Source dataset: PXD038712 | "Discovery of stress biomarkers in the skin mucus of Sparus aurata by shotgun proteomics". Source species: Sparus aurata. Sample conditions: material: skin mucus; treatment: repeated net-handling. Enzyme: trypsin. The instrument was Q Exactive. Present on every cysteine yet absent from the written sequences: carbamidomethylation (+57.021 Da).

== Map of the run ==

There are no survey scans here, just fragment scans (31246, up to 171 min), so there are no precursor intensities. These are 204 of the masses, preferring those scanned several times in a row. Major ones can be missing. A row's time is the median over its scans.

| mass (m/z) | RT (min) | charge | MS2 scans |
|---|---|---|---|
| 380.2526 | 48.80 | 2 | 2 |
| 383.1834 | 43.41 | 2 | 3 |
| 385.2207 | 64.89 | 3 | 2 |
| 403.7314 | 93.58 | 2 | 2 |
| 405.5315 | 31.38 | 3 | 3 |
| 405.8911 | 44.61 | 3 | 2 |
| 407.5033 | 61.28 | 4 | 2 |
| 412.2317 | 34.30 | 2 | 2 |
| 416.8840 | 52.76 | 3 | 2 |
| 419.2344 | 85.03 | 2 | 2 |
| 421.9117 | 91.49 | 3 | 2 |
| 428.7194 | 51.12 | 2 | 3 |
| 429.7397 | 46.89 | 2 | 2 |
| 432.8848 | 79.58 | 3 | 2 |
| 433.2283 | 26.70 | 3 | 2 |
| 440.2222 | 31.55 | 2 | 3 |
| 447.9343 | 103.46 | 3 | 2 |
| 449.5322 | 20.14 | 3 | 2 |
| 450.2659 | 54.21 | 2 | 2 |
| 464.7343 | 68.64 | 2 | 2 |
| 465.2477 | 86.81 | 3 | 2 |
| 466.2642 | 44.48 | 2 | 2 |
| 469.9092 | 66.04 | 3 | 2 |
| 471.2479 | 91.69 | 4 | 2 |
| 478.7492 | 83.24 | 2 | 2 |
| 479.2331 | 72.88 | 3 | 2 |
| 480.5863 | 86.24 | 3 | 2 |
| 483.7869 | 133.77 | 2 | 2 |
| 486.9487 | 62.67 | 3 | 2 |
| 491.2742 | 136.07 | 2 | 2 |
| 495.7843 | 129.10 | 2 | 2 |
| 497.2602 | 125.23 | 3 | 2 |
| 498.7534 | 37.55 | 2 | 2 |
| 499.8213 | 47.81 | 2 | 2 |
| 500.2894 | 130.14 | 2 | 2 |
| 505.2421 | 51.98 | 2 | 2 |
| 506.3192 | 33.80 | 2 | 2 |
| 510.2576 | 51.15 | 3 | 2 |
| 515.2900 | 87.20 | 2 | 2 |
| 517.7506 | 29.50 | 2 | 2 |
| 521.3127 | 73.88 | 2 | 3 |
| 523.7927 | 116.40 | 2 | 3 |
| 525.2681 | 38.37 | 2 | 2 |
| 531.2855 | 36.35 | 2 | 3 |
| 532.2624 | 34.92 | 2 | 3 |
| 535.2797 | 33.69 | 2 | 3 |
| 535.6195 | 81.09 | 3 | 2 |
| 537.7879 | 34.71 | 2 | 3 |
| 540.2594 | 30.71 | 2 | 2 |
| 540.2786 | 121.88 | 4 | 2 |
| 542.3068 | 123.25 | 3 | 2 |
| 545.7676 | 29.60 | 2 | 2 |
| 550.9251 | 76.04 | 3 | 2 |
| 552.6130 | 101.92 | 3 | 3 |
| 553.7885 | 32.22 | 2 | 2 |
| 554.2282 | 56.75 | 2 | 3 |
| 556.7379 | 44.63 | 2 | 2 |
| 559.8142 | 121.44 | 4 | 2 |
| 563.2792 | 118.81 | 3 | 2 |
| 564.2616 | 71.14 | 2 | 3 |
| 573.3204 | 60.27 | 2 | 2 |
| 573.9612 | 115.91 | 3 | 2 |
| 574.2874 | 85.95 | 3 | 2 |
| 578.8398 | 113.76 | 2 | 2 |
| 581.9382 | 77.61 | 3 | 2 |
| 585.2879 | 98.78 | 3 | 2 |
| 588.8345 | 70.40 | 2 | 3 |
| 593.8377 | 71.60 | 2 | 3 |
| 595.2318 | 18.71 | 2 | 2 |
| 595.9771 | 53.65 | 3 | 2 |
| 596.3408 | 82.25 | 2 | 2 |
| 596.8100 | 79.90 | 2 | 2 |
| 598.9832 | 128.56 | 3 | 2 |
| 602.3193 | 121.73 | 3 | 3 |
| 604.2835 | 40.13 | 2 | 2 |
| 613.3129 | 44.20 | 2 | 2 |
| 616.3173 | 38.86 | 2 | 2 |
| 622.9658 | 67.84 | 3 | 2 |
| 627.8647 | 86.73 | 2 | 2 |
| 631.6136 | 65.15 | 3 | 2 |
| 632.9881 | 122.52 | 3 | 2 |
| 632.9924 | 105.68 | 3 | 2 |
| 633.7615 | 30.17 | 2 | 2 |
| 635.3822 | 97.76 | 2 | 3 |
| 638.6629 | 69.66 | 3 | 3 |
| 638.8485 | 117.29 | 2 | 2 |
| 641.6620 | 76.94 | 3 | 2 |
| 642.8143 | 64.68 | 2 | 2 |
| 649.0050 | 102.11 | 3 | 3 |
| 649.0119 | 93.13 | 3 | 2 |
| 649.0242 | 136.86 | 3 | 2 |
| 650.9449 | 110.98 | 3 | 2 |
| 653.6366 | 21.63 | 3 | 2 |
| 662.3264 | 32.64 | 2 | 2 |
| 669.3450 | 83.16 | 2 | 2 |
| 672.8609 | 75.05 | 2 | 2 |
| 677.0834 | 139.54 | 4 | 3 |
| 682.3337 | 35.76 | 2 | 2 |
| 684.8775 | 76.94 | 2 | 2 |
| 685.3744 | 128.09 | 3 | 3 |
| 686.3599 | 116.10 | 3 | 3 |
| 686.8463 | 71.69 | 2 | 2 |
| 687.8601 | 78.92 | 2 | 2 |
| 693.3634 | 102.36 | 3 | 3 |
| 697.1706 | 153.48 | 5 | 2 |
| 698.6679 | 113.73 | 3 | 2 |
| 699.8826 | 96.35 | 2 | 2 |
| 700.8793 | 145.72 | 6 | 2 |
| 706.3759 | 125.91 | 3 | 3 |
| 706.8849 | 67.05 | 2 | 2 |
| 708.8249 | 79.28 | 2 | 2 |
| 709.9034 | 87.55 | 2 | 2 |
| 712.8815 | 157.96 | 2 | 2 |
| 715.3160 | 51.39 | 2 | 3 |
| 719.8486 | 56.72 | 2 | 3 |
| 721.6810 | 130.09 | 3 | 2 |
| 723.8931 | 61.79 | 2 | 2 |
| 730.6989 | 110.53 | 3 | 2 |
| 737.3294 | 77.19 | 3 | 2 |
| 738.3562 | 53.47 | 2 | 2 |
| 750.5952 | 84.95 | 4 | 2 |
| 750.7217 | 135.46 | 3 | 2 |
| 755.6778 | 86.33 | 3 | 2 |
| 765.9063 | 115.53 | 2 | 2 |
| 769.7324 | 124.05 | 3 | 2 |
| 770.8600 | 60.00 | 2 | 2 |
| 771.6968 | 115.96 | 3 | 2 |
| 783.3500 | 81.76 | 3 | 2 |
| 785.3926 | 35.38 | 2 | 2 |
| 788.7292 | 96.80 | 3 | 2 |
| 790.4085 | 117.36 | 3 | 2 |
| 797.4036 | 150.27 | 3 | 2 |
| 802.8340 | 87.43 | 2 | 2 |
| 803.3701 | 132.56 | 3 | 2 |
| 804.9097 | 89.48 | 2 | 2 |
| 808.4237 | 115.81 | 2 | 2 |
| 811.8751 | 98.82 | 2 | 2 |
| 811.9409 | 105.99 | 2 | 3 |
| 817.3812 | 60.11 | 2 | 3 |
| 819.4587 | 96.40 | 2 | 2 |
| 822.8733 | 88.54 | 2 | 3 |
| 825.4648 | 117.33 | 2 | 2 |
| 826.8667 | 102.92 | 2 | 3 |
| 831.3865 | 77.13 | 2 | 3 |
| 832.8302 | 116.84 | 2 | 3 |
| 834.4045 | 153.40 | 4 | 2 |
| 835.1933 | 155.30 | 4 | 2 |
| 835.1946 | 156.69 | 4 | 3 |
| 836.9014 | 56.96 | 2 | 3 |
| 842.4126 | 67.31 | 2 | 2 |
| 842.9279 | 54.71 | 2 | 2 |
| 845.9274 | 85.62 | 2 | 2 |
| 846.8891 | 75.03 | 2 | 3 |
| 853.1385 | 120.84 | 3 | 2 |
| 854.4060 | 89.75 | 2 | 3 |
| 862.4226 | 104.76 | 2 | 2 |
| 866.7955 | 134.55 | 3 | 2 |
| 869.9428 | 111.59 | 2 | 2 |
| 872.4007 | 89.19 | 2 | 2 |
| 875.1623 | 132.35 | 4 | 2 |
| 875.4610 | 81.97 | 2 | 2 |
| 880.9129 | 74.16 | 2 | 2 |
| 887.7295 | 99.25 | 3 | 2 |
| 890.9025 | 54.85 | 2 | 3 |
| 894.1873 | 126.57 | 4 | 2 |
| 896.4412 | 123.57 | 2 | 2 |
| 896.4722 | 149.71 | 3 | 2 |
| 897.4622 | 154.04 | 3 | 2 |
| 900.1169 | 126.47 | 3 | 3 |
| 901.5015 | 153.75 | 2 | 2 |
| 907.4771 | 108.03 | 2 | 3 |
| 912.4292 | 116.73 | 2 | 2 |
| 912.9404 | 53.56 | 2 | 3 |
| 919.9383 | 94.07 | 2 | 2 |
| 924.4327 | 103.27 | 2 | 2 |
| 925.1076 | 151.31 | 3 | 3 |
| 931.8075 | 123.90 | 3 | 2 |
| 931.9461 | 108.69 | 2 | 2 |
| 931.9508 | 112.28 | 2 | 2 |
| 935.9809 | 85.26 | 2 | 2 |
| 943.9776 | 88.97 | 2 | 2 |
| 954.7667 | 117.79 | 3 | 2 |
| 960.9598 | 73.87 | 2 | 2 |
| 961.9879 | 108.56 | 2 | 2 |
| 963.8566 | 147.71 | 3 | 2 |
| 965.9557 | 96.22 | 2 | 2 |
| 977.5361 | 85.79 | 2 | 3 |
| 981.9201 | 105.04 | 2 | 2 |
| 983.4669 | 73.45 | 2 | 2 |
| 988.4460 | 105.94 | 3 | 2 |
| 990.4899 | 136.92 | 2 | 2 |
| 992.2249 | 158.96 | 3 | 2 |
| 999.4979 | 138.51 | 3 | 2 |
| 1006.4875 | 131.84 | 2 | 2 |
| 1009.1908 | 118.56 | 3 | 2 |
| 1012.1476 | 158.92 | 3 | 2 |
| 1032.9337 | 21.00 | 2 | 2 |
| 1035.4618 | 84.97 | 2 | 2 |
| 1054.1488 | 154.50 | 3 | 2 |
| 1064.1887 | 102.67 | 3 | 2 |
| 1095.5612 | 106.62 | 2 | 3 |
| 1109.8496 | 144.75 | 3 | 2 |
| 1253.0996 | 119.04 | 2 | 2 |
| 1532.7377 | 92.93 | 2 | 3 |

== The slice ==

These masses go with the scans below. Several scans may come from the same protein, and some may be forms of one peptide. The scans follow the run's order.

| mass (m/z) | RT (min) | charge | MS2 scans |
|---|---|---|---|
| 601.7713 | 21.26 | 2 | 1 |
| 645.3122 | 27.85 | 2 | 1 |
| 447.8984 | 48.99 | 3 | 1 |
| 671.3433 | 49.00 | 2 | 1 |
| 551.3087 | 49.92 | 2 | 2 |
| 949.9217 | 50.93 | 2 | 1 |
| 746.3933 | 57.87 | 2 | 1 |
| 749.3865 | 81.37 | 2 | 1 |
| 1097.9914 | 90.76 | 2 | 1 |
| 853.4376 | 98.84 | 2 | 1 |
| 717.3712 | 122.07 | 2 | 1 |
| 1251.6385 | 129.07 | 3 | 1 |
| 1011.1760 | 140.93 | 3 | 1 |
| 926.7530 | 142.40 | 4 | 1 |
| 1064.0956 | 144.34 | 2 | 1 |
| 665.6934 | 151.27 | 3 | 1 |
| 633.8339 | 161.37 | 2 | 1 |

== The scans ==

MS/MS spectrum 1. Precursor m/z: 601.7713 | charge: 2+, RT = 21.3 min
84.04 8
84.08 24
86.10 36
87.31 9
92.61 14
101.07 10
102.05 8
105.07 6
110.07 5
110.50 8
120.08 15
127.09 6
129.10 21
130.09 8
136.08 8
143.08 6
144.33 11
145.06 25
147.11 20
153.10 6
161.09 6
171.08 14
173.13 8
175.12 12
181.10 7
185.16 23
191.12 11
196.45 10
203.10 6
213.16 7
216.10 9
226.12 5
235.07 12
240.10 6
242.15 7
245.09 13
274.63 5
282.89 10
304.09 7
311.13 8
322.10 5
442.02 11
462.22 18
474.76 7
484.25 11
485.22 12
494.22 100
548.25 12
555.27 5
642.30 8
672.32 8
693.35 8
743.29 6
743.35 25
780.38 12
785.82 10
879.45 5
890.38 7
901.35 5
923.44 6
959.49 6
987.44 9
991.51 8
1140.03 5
Proposed peptide: SGAPM[Oxidation]TSSSSFK
Chance of being right: 99%
Not ruled out: none found
From: Keratin 18b (LOC115584132, A0A671XAV3) (or a close relative)
Marked peaks: imm(K-NH3) (84.08), imm(F) (120.08), y(1)-H2O (129.10), y(1)-NH3 (130.09), b(2) (145.06), y(1) (147.11), b(3) (216.10), internal-GAP (226.12), y(9)-CH4SO^2 (462.22), y(9)-H2O^2 (485.22), y(9)^2 (494.22), y(5) (555.27), y(6) (642.30), y(7) (743.35), y(8) (890.38), y(9)-CH4SO (923.44), y(9) (987.44)

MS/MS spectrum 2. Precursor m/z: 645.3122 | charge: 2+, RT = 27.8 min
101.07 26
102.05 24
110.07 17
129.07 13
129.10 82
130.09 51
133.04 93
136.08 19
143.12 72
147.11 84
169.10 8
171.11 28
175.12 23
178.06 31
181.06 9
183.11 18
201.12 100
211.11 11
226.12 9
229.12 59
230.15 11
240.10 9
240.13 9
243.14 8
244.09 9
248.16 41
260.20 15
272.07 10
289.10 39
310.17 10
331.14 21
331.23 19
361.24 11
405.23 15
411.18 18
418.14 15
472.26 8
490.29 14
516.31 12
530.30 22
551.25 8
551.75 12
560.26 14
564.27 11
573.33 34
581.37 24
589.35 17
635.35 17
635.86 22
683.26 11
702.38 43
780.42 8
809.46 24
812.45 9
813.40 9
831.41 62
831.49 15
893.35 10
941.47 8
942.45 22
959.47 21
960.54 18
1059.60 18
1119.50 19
Proposed peptide: GICQEEGGQAIK
Chance of being right: 99%
Not ruled out: none found
From: Tyrosine-protein kinase (JAK1, A0A671VX46)
Marked peaks: imm(Q) (101.07), imm(E) (102.05), y(1)-H2O (129.10), y(1)-NH3 (130.09), imm(C(cam)) (133.04), a(2) (143.12), y(1) (147.11), b(2) (171.11), internal-EGG (244.09), y(2) (260.20), b(3) (331.14), y(3) (331.23), internal-CQE (418.14), y(5) (516.31), y(10)-H2O^2 (551.25), y(10)-NH3^2 (551.75), y(10)^2 (560.26), y(6) (573.33), y(7) (702.38), y(8)-H2O (813.40), y(8) (831.41), y(9)-H2O (941.47), y(9)-NH3 (942.45), y(9) (959.47), y(10) (1119.50)
Probable second peptide in the scan: EVVENKVEITK (2+), giving b(2) (229.12), y(2) (248.16), y(3) (361.24), y(4) (490.29), y(5) (589.35), y(7) (831.49), y(9) (1059.60)

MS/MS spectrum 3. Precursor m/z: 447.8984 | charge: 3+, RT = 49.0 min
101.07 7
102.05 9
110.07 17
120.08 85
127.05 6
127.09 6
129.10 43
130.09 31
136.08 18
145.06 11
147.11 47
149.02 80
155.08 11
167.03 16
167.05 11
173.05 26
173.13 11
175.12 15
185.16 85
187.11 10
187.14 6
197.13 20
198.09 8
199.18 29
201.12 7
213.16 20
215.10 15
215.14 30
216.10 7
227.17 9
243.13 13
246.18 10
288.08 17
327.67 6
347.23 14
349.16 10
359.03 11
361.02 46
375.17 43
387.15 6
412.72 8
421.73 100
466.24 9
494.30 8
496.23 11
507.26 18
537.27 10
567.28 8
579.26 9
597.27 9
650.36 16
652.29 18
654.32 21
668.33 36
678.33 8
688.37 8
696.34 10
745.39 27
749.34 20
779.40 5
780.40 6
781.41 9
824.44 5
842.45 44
Proposed peptide: IVDGDPGGHFTVK
Chance of being right: 99%
Not ruled out: none found
From: Cadherin-1 (CDH1, A0A0E3DBY0)
Marked peaks: imm(H) (110.07), imm(F) (120.08), y(1)-H2O (129.10), y(1)-NH3 (130.09), y(1) (147.11), a(2) (185.16), b(2) (213.16), y(2) (246.18), internal-DGD (288.08), y(3) (347.23), internal-PGGH (349.16), internal-VDGD (387.15), y(8)-H2O^2 (412.72), y(8)^2 (421.73), y(4) (494.30), internal-PGGHF (496.23), internal-PGGHFT (597.27), y(6) (688.37), y(7) (745.39), y(8)-H2O (824.44), y(8) (842.45)

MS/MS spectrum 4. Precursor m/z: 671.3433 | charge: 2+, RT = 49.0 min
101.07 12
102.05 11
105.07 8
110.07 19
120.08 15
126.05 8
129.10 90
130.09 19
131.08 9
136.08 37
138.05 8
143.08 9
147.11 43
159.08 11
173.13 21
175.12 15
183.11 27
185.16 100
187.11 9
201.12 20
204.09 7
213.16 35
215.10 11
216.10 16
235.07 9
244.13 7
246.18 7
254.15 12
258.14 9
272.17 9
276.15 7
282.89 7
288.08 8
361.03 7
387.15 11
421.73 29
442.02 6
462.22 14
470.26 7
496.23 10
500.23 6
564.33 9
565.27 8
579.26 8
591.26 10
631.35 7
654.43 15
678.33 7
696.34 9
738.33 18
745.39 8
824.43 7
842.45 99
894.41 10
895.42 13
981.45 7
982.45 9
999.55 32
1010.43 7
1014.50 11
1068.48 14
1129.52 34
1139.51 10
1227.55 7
The same neutral mass as scan 3, in a different charge state and at about the same time. The peaks in common include scan 3's b(2), y(1), y(2), y(7), y(8) and y(8)^2.
Proposed peptide: IVDGDPGGHFTVK
Chance of being right: 99%
Not ruled out: none found
From: Cadherin-1 (CDH1, A0A0E3DBY0)
Marked peaks: imm(H) (110.07), imm(F) (120.08), y(1)-H2O (129.10), y(1)-NH3 (130.09), y(1) (147.11), a(2) (185.16), internal-VD-CO (187.11), b(2) (213.16), internal-VD (215.10), y(2) (246.18), internal-DGD (288.08), internal-VDGD (387.15), y(8)^2 (421.73), internal-PGGHF (496.23), b(5) (500.23), y(11)^2 (565.27), y(5) (631.35), y(7) (745.39), y(8)-H2O (824.43), y(8) (842.45), y(10) (1014.50), y(11) (1129.52)
Probable second peptide in the scan: LSASSGVFEGEEK (2+), giving b(2) (201.12), y(2) (276.15), y(4) (462.22), y(5) (591.26), y(6) (738.33), y(8) (894.41), y(9) (981.45), y(10) (1068.48), y(11) (1139.51)

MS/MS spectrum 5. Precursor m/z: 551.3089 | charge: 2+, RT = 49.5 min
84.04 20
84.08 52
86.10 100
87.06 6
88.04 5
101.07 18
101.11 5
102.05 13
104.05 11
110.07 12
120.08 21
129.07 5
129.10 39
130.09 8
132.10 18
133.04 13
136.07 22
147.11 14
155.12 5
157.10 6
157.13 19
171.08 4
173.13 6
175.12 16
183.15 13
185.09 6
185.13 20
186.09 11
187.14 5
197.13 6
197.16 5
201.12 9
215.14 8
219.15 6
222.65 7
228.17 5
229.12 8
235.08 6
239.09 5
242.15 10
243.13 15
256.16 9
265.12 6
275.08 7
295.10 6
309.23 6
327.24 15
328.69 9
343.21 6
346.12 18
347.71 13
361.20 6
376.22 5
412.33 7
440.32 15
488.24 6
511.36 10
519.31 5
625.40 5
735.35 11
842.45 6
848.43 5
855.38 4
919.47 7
Proposed peptide: KVVIANCGQL
Chance of being right: 99%
Not ruled out: none found
From: Peptidyl-prolyl cis-trans isomerase (LOC115592637, A0A671YJV0)
Marked peaks: imm(Q-NH3) (84.04), imm(K-NH3) (84.08), imm(L/I) (86.10), imm(N) (87.06), imm(Q) (101.07), a(1) (101.11), y(1) (132.10), imm(C(cam)) (133.04), b(2) (228.17), y(2)-H2O (242.15), y(2)-NH3 (243.13), b(3)-H2O (309.23), b(3) (327.24), internal-ANC (346.12), a(4) (412.33), b(4) (440.32), b(5) (511.36), b(6) (625.40), b(8) (842.45)

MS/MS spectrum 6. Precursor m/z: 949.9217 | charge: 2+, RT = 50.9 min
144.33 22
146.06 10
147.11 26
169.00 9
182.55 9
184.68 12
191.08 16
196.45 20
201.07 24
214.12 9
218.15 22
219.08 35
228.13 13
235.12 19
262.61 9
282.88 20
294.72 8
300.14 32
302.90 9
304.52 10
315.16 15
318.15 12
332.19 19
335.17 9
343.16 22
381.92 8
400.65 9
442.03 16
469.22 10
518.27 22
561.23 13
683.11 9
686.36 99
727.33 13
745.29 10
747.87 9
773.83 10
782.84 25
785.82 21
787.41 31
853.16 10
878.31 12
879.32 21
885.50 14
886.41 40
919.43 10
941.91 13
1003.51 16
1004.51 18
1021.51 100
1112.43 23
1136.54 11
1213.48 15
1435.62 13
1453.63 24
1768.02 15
Proposed peptide: MSVQDSDDPHTPAWNAK
Chance of being right: 99%
Not ruled out: none found
From: Cadherin-1 (CDH1, A0A0E3DBY0)
Marked peaks: y(1) (147.11), a(2) (191.08), b(2)-H2O (201.07), y(2) (218.15), b(2) (219.08), internal-VQ (228.13), internal-PH (235.12), b(3)-H2O (300.14), y(3)-NH3 (315.16), b(3) (318.15), y(3) (332.19), internal-VQD (343.16), internal-PAWN (469.22), y(4) (518.27), b(5) (561.23), y(6) (686.36), b(7)-H2O (745.29), y(7) (787.41), b(8) (878.31), y(9)-H2O (1003.51), y(9)-H2O 13C (1004.51), y(9) (1021.51), b(10) (1112.43), y(10) (1136.54), b(11) (1213.48), y(13)-H2O (1435.62), y(13) (1453.63)

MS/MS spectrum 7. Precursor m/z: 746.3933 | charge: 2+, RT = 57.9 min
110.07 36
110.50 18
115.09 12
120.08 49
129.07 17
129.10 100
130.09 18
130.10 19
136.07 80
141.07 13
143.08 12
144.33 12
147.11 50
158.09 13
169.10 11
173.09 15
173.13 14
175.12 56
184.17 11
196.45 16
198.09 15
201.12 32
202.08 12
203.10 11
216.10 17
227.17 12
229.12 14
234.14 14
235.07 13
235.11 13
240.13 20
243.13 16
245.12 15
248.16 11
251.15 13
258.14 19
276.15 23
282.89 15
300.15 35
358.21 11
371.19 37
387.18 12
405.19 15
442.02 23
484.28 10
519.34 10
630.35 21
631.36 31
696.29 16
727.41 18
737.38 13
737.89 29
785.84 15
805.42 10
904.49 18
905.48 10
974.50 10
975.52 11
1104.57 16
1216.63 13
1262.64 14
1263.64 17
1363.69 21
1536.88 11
Proposed peptide: KTGTAEVSSILEEK
Chance of being right: 90%
Not ruled out: none found
From: ATP synthase subunit alpha (ATP5F1A, A0A671TQ15)
Marked peaks: y(1)-H2O (129.10), y(1)-NH3 (130.09), y(1) (147.11), y(2)-H2O (258.14), y(2) (276.15), internal-AEV (300.15), b(4)-NH3 (371.19), y(3)-H2O (387.18), y(3) (405.19), y(5) (631.36), precursor-H2O^2 (737.38), precursor-NH3^2 (737.89), y(7) (805.42), y(8) (904.49), b(10) (974.50), b(10) 13C (975.52), y(10) (1104.57), b(12) (1216.63), y(12) (1262.64), y(12) 13C (1263.64), y(13) (1363.69)

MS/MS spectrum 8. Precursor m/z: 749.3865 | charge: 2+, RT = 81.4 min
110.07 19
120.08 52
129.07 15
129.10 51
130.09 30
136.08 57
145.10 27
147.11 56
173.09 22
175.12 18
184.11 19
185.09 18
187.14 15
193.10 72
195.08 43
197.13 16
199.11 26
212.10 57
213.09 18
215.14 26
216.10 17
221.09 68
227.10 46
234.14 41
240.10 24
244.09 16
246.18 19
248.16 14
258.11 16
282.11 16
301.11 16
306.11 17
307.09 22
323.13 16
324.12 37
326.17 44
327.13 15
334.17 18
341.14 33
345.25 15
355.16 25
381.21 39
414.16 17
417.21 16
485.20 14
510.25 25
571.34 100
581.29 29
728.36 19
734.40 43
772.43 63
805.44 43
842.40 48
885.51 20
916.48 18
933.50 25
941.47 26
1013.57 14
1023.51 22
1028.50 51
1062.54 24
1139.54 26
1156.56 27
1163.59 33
Proposed peptide: [Acetyl]-AAGDGAQLPATVAASR
Chance of being right: 90%
Not ruled out: GYLTEQAYPEVVK picked at isotope +1 (prob. 5%)
The fragments do not clearly separate these candidates.
From: Leucine-rich repeats and calponin homology (CH) domain containing 4 (lrch4, A0A671UMY0)
Marked peaks, taking the likeliest candidate: y(1) (175.12), b(2) (185.09), b(5) (414.16), b(6) (485.20), y(8) (772.43), y(9) (885.51), y(10) (1013.57)
Probable second peptide in the scan: NPEQSVNFAEFSK (2+), giving y(1) (147.11), b(2) (212.10), y(2) (234.14), b(3) (341.14), y(3) (381.21), y(4) (510.25), y(5) (581.29), y(6) (728.36), y(7) (842.40), y(8) (941.47), y(9) (1028.50), y(10) (1156.56)

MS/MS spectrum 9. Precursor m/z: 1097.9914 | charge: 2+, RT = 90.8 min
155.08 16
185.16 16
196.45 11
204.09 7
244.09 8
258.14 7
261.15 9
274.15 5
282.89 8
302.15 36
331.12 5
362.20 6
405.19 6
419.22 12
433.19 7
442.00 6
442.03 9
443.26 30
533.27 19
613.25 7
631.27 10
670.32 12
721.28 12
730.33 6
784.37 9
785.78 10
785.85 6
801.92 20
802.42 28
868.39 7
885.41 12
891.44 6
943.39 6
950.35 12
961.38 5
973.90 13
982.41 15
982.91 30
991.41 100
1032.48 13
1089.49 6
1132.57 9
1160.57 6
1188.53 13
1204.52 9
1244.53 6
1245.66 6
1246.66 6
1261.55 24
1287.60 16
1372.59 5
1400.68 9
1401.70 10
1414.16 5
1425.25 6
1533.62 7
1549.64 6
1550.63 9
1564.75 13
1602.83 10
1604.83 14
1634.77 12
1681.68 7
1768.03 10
Proposed peptide: VIPGFMCQGGDFTNHNGTGGK picked at isotope +1
Chance of being right: 90%
Not ruled out: none found
From: Peptidyl-prolyl cis-trans isomerase (LOC115592637, A0A671YJV0)
Marked peaks: a(2) (185.16), y(3) (261.15), internal-PGF (302.15), y(4) (362.20), y(5) (419.22), internal-PGFM (433.19), y(6) (533.27), y(7) (670.32), internal-PGFMCQ (721.28), y(8) (784.37), y(9)-NH3 (868.39), y(9) (885.41), y(19)-H2O^2 (982.41), y(19)-NH3^2 (982.91), y(19)^2 (991.41), y(10) (1032.48), y(12) (1204.52), y(13) (1261.55), y(14)-NH3 (1372.59), y(15) (1549.64), y(15) 13C (1550.63)

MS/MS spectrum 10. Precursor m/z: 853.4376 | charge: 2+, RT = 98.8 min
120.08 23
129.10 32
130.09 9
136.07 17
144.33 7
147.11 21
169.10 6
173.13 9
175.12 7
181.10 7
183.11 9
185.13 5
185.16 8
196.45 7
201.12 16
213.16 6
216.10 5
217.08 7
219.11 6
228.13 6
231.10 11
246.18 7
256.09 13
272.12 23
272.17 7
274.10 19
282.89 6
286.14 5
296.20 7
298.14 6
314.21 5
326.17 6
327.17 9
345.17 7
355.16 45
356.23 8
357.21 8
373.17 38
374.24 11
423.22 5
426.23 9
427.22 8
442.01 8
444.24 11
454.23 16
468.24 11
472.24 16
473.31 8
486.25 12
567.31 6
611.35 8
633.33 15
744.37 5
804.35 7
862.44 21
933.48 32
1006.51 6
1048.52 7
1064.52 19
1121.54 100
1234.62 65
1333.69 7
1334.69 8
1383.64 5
Proposed peptide: VGDTVLGMATQCVQVK
Chance of being right: 99%
Not ruled out: none found
From: Protein argonaute-2 (AGO2, A0A671XAF6)
Marked peaks: a(2) (129.10), y(1)-NH3 (130.09), y(1) (147.11), internal-TV-CO (173.13), internal-TV-H2O (183.11), internal-VL-CO (185.16), internal-TV (201.12), internal-VL (213.16), internal-DT (217.08), internal-VQ (228.13), y(2) (246.18), internal-GDT-H2O (256.09), b(3) (272.12), internal-GDT (274.10), internal-TVL-H2O (296.20), internal-TVL (314.21), a(4) (345.17), b(4)-H2O (355.16), y(3)-H2O (356.23), y(3)-NH3 (357.21), b(4) (373.17), y(3) (374.24), a(5) (444.24), b(5)-H2O (454.23), b(5) (472.24), y(4) (473.31), b(6)-H2O (567.31), y(5) (633.33), y(6)-NH3 (744.37), y(7) (862.44), y(8) (933.48), y(9) (1064.52), y(10) (1121.54), y(11) (1234.62), y(12) (1333.69), y(12) 13C (1334.69)

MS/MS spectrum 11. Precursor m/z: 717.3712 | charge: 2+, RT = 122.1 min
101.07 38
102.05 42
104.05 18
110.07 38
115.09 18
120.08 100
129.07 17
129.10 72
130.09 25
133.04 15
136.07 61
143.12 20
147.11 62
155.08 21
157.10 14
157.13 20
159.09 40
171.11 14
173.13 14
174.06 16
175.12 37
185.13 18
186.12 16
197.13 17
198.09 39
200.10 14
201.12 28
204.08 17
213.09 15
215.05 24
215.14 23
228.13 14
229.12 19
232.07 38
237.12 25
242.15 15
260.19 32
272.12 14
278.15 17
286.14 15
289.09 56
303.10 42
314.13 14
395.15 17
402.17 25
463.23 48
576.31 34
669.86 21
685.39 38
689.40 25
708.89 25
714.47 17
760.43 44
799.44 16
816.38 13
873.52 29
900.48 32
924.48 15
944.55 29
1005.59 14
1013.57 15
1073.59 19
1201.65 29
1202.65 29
Proposed peptide: ACGAEALALLGQMK picked at isotope +1
Chance of being right: 99%
Not ruled out: none found
From: Huntingtin-interacting protein 1 (HIP1, A0A671WX58)
Marked peaks: imm(Q) (101.07), imm(E) (102.05), imm(M) (104.05), y(1)-H2O (129.10), y(1)-NH3 (130.09), imm(C(cam)) (133.04), y(1) (147.11), a(2) (204.08), b(2) (232.07), internal-AEA (272.12), y(2) (278.15), b(3) (289.09), y(4) (463.23), y(5) (576.31), y(6) (689.40), y(7) (760.43), y(8) (873.52), y(9) (944.55), y(10) (1073.59), y(12) (1201.65), y(12) 13C (1202.65)

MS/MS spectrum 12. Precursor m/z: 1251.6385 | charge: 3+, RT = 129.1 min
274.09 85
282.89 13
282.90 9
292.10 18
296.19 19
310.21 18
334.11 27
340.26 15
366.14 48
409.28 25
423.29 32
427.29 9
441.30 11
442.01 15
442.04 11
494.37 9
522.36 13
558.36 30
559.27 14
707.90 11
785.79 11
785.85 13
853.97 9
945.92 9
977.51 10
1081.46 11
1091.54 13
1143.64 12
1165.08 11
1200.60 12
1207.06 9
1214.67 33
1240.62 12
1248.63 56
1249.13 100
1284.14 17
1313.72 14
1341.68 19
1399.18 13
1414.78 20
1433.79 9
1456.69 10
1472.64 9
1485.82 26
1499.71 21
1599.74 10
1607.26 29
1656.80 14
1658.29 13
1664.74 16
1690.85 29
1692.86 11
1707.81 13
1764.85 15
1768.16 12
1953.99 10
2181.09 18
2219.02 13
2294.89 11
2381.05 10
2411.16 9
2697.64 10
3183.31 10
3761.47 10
Proposed peptide: IILTVTDSNDNAPAFTQSSYEATVAENKVDAQIVK
Chance of being right: 90%
Not ruled out: none found
From: Cadherin-1 (CDH1, A0A0E3DBY0)
Marked peaks: b(3) (340.26), b(4)-H2O (423.29), internal-ILTV (427.29), b(4) (441.30), b(5)-H2O (522.36), y(5) (558.36), y(13)^2 (707.90), y(10) (1143.64), y(11) (1214.67), y(23)^2 (1248.63), y(23)^2 13C (1249.13), y(24)^2 (1284.14), y(12) (1313.72), y(13) (1414.78), y(14) (1485.82), y(30)^2 (1607.26), y(31)^2 (1656.80), y(20) (2181.09)

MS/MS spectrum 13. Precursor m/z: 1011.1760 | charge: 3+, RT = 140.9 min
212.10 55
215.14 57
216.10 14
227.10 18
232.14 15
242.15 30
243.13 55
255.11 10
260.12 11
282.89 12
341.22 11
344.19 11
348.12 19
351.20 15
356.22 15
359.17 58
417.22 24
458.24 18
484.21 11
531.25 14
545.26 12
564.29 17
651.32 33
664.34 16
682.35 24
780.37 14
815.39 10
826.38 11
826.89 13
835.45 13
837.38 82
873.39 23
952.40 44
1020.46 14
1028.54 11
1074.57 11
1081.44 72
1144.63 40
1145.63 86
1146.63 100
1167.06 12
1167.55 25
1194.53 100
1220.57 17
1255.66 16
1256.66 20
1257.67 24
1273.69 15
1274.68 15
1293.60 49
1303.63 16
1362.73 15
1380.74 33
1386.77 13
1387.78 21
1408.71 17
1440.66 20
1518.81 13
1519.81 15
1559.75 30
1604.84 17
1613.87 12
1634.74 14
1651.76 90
Proposed peptide: EIIQSKPPICTLPNFVLEDGESFGQGR
Chance of being right: 99%
Not ruled out: none found
From: TBC domain-containing protein kinase-like protein (TBCK, A0A671X5P8)
Marked peaks: internal-PN (212.10), a(2) (215.14), internal-QS (216.10), y(2) (232.14), internal-IQ (242.15), b(2) (243.13), internal-QSK (344.19), b(3) (356.22), internal-PNF (359.17), y(4) (417.22), internal-PNFV (458.24), y(5) (564.29), y(6) (651.32), internal-PPICTL (682.35), y(15)^2 (826.38), y(15)^2 13C (826.89), y(8) (837.38), y(9) (952.40), y(10) (1081.44), y(21)^2 (1167.06), y(21)^2 13C (1167.55), y(11) (1194.53), y(12) (1293.60), b(12)-H2O (1362.73), b(12) (1380.74), y(13) (1440.66), y(15)-NH3 (1634.74), y(15) (1651.76)

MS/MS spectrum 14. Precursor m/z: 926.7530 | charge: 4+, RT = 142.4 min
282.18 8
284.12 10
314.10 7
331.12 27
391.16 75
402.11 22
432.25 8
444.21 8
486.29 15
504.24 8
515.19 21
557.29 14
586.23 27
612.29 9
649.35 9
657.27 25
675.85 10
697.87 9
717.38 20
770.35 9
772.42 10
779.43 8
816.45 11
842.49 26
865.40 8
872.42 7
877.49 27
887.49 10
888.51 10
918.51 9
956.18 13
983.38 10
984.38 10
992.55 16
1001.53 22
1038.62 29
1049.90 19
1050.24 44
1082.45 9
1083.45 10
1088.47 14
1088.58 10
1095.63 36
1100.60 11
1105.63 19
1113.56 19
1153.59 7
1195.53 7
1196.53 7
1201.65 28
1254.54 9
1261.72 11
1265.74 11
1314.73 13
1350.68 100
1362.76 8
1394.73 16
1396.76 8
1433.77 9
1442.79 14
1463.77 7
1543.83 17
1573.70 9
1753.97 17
Proposed peptide: ILSQDPALPNDRLFEIQPITGAITVNAVGLDREK
Chance of being right: 90%
Not ruled out: none found
From: Cadherin-1 (CDH1, A0A0E3DBY0)
Marked peaks: internal-PAL (282.18), internal-DPA (284.12), internal-SQD (331.12), y(3) (432.25), internal-LSQD (444.21), b(5) (557.29), y(12)-NH3^2 (649.35), y(6) (717.38), y(15)^2 (772.42), y(7) (816.45), y(17)^2 (877.49), y(8) (887.49), y(26)^3 (956.18), y(9) (1001.53), y(29)^3 (1049.90), y(29)^3 13C (1050.24), y(10) (1100.60), y(11) (1201.65), y(12) (1314.73), b(13) (1433.77), y(14) (1442.79), y(15) (1543.83), y(17) (1753.97)

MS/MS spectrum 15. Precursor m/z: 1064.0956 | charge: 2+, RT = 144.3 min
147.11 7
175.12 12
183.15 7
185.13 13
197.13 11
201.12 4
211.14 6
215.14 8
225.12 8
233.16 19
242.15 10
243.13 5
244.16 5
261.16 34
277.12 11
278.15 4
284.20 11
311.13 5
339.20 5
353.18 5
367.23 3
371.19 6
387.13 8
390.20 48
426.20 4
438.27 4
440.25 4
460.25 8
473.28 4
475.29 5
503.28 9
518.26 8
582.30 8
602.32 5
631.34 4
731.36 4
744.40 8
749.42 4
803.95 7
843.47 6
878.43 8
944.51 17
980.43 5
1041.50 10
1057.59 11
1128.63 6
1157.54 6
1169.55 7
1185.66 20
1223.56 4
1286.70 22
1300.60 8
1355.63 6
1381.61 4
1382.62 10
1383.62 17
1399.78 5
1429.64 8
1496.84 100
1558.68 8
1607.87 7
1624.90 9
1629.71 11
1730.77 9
Proposed peptide: LFEIQPITGAITVNAVGLDR
Chance of being right: 99%
Not ruled out: none found
From: Cadherin-1 (CDH1, A0A0E3DBY0)
Marked peaks: y(1) (175.12), internal-PI-CO (183.15), internal-AI (185.13), internal-IT-H2O (197.13), internal-TV (201.12), internal-PI (211.14), internal-IT (215.14), internal-EI-H2O (225.12), a(2) (233.16), internal-IQ (242.15), internal-EI (243.13), b(2) (261.16), internal-FE (277.12), internal-IQP (339.20), internal-EIQ-H2O (353.18), internal-EIQ (371.19), b(3) (390.20), internal-QPIT (440.25), y(4) (460.25), a(4) (475.29), b(4) (503.28), internal-FEIQ (518.26), b(5) (631.34), y(7) (744.40), y(16)-H2O^2 (803.95), y(8) (843.47), y(9) (944.51), y(10) (1057.59), y(11) (1128.63), y(12) (1185.66), y(13) (1286.70), y(14) (1399.78), y(15) (1496.84), y(16)-NH3 (1607.87), y(16) (1624.90)

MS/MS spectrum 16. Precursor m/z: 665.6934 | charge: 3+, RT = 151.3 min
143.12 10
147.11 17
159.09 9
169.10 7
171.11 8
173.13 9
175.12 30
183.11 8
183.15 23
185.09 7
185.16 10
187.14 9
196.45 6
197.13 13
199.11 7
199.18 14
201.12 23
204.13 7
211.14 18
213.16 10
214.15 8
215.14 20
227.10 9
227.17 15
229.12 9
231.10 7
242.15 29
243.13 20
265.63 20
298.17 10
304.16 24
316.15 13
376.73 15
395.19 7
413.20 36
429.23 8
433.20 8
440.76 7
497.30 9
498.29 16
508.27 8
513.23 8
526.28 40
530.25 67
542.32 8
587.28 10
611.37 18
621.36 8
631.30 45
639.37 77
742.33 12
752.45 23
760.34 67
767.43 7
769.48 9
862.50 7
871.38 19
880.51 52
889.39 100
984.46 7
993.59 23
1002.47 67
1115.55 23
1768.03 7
Proposed peptide: PLSDLLLQILEETPEER
Chance of being right: 99%
Not ruled out: none found
From: Platelet-activating factor acetylhydrolase IB subunit alpha2 (PAFAH1B2, A0A671X4V7)
Marked peaks: internal-TP-CO (171.11), internal-LS-CO (173.13), y(1) (175.12), internal-LS-H2O (183.11), a(2) (183.15), internal-TP (199.11), internal-LL-CO (199.18), internal-LS (201.12), b(2) (211.14), internal-LQ-CO (214.15), internal-LE-CO (215.14), internal-PE (227.10), internal-LL (227.17), internal-DL (229.12), internal-ET (231.10), internal-LQ (242.15), internal-LE (243.13), y(4)^2 (265.63), b(3) (298.17), y(2) (304.16), internal-LSD (316.15), b(4)-H2O (395.19), b(4) (413.20), internal-LSDL (429.23), y(3) (433.20), a(5) (498.29), b(5)-H2O (508.27), y(4)-NH3 (513.23), b(5) (526.28), y(4) (530.25), a(6) (611.37), b(6)-H2O (621.36), y(5) (631.30), b(6) (639.37), y(6)-H2O (742.33), b(7) (752.45), y(6) (760.34), b(8)-H2O (862.50), y(7)-H2O (871.38), b(8) (880.51), y(7) (889.39), y(8)-H2O (984.46), b(9) (993.59), y(8) (1002.47), y(9) (1115.55)

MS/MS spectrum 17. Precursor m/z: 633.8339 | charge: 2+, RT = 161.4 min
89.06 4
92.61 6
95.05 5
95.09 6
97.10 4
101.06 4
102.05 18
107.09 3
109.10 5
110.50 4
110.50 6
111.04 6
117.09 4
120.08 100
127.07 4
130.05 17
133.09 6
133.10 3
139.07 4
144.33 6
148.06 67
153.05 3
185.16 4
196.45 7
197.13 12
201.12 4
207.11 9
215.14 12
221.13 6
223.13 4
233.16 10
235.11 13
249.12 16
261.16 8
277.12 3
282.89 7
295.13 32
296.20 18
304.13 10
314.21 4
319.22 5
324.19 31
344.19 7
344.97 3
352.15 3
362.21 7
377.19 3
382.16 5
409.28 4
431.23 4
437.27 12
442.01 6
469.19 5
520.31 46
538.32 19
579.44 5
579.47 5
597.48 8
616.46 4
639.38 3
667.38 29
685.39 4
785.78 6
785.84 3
Proposed peptide: [Gln->pyro-Glu]-QIVLTFLSSFE
Chance of being right: 99%
Not ruled out: none found
From: ATP synthase subunit alpha (ATP5F1A, A0A671TQ15)
Marked peaks: imm(E) (102.05), imm(F) (120.08), y(1)-H2O (130.05), y(1) (148.06), a(2) (197.13), internal-LS (201.12), b(2)-H2O (207.11), internal-LT (215.14), internal-TF-CO (221.13), internal-FL-CO (233.16), internal-SF (235.11), internal-TF (249.12), internal-FL (261.16), y(2)-H2O (277.12), y(2) (295.13), a(3) (296.20), internal-VLT (314.21), b(3) (324.19), internal-LTF-H2O (344.19), internal-LTF (362.21), y(3) (382.16), a(4) (409.28), b(4) (437.27), y(4) (469.19), b(5)-H2O (520.31), b(5) (538.32), b(6)-H2O (667.38), b(6) (685.39)

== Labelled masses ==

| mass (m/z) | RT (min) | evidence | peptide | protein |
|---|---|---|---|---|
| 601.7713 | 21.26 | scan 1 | SGAPM[Oxidation]TSSSSFK | Keratin 18b (A0A671XAV3) (or a close relative) |
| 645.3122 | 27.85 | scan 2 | GICQEEGGQAIK | JAK1 |
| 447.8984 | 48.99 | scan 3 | IVDGDPGGHFTVK | CDH1 |
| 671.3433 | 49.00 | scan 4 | IVDGDPGGHFTVK | CDH1 |
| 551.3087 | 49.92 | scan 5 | KVVIANCGQL | Peptidyl-prolyl cis-trans isomerase (A0A671YJV0) |
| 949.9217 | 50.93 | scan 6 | MSVQDSDDPHTPAWNAK | CDH1 |
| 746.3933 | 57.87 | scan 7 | KTGTAEVSSILEEK | ATP5F1A |
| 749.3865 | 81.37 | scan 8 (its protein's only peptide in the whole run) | [Acetyl]-AAGDGAQLPATVAASR | lrch4 (rests on one peptide) |
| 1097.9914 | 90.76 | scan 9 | VIPGFMCQGGDFTNHNGTGGK picked at isotope +1 | Peptidyl-prolyl cis-trans isomerase (A0A671YJV0) |
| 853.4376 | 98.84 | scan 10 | VGDTVLGMATQCVQVK | AGO2 |
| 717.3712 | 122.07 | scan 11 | ACGAEALALLGQMK picked at isotope +1 | HIP1 |
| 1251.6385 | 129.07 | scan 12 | IILTVTDSNDNAPAFTQSSYEATVAENKVDAQIVK | CDH1 |
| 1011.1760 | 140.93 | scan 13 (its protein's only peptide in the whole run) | EIIQSKPPICTLPNFVLEDGESFGQGR | TBCK (rests on one peptide) |
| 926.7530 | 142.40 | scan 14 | ILSQDPALPNDRLFEIQPITGAITVNAVGLDREK | CDH1 |
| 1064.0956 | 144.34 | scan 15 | LFEIQPITGAITVNAVGLDR | CDH1 |
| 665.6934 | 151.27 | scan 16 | PLSDLLLQILEETPEER | PAFAH1B2 |
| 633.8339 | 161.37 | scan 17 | [Gln->pyro-Glu]-QIVLTFLSSFE | ATP5F1A |

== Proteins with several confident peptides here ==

- Scans 3, 4, 6, 12, 14 and 15: 5 peptides of Cadherin-1 (CDH1, A0A0E3DBY0). These scans cover residues 327-360, 384-435 and 438-450 of its 902 residues.
- Scans 5 and 9: 2 peptides of Peptidyl-prolyl cis-trans isomerase (LOC115592637, A0A671YJV0). These scans cover residues 65-85 and 164-173 of its 173 residues.
- Scans 7 and 17: 2 peptides of ATP synthase subunit alpha (ATP5F1A, A0A671TQ15). These scans cover residues 54-67 and 551-561 of its 561 residues.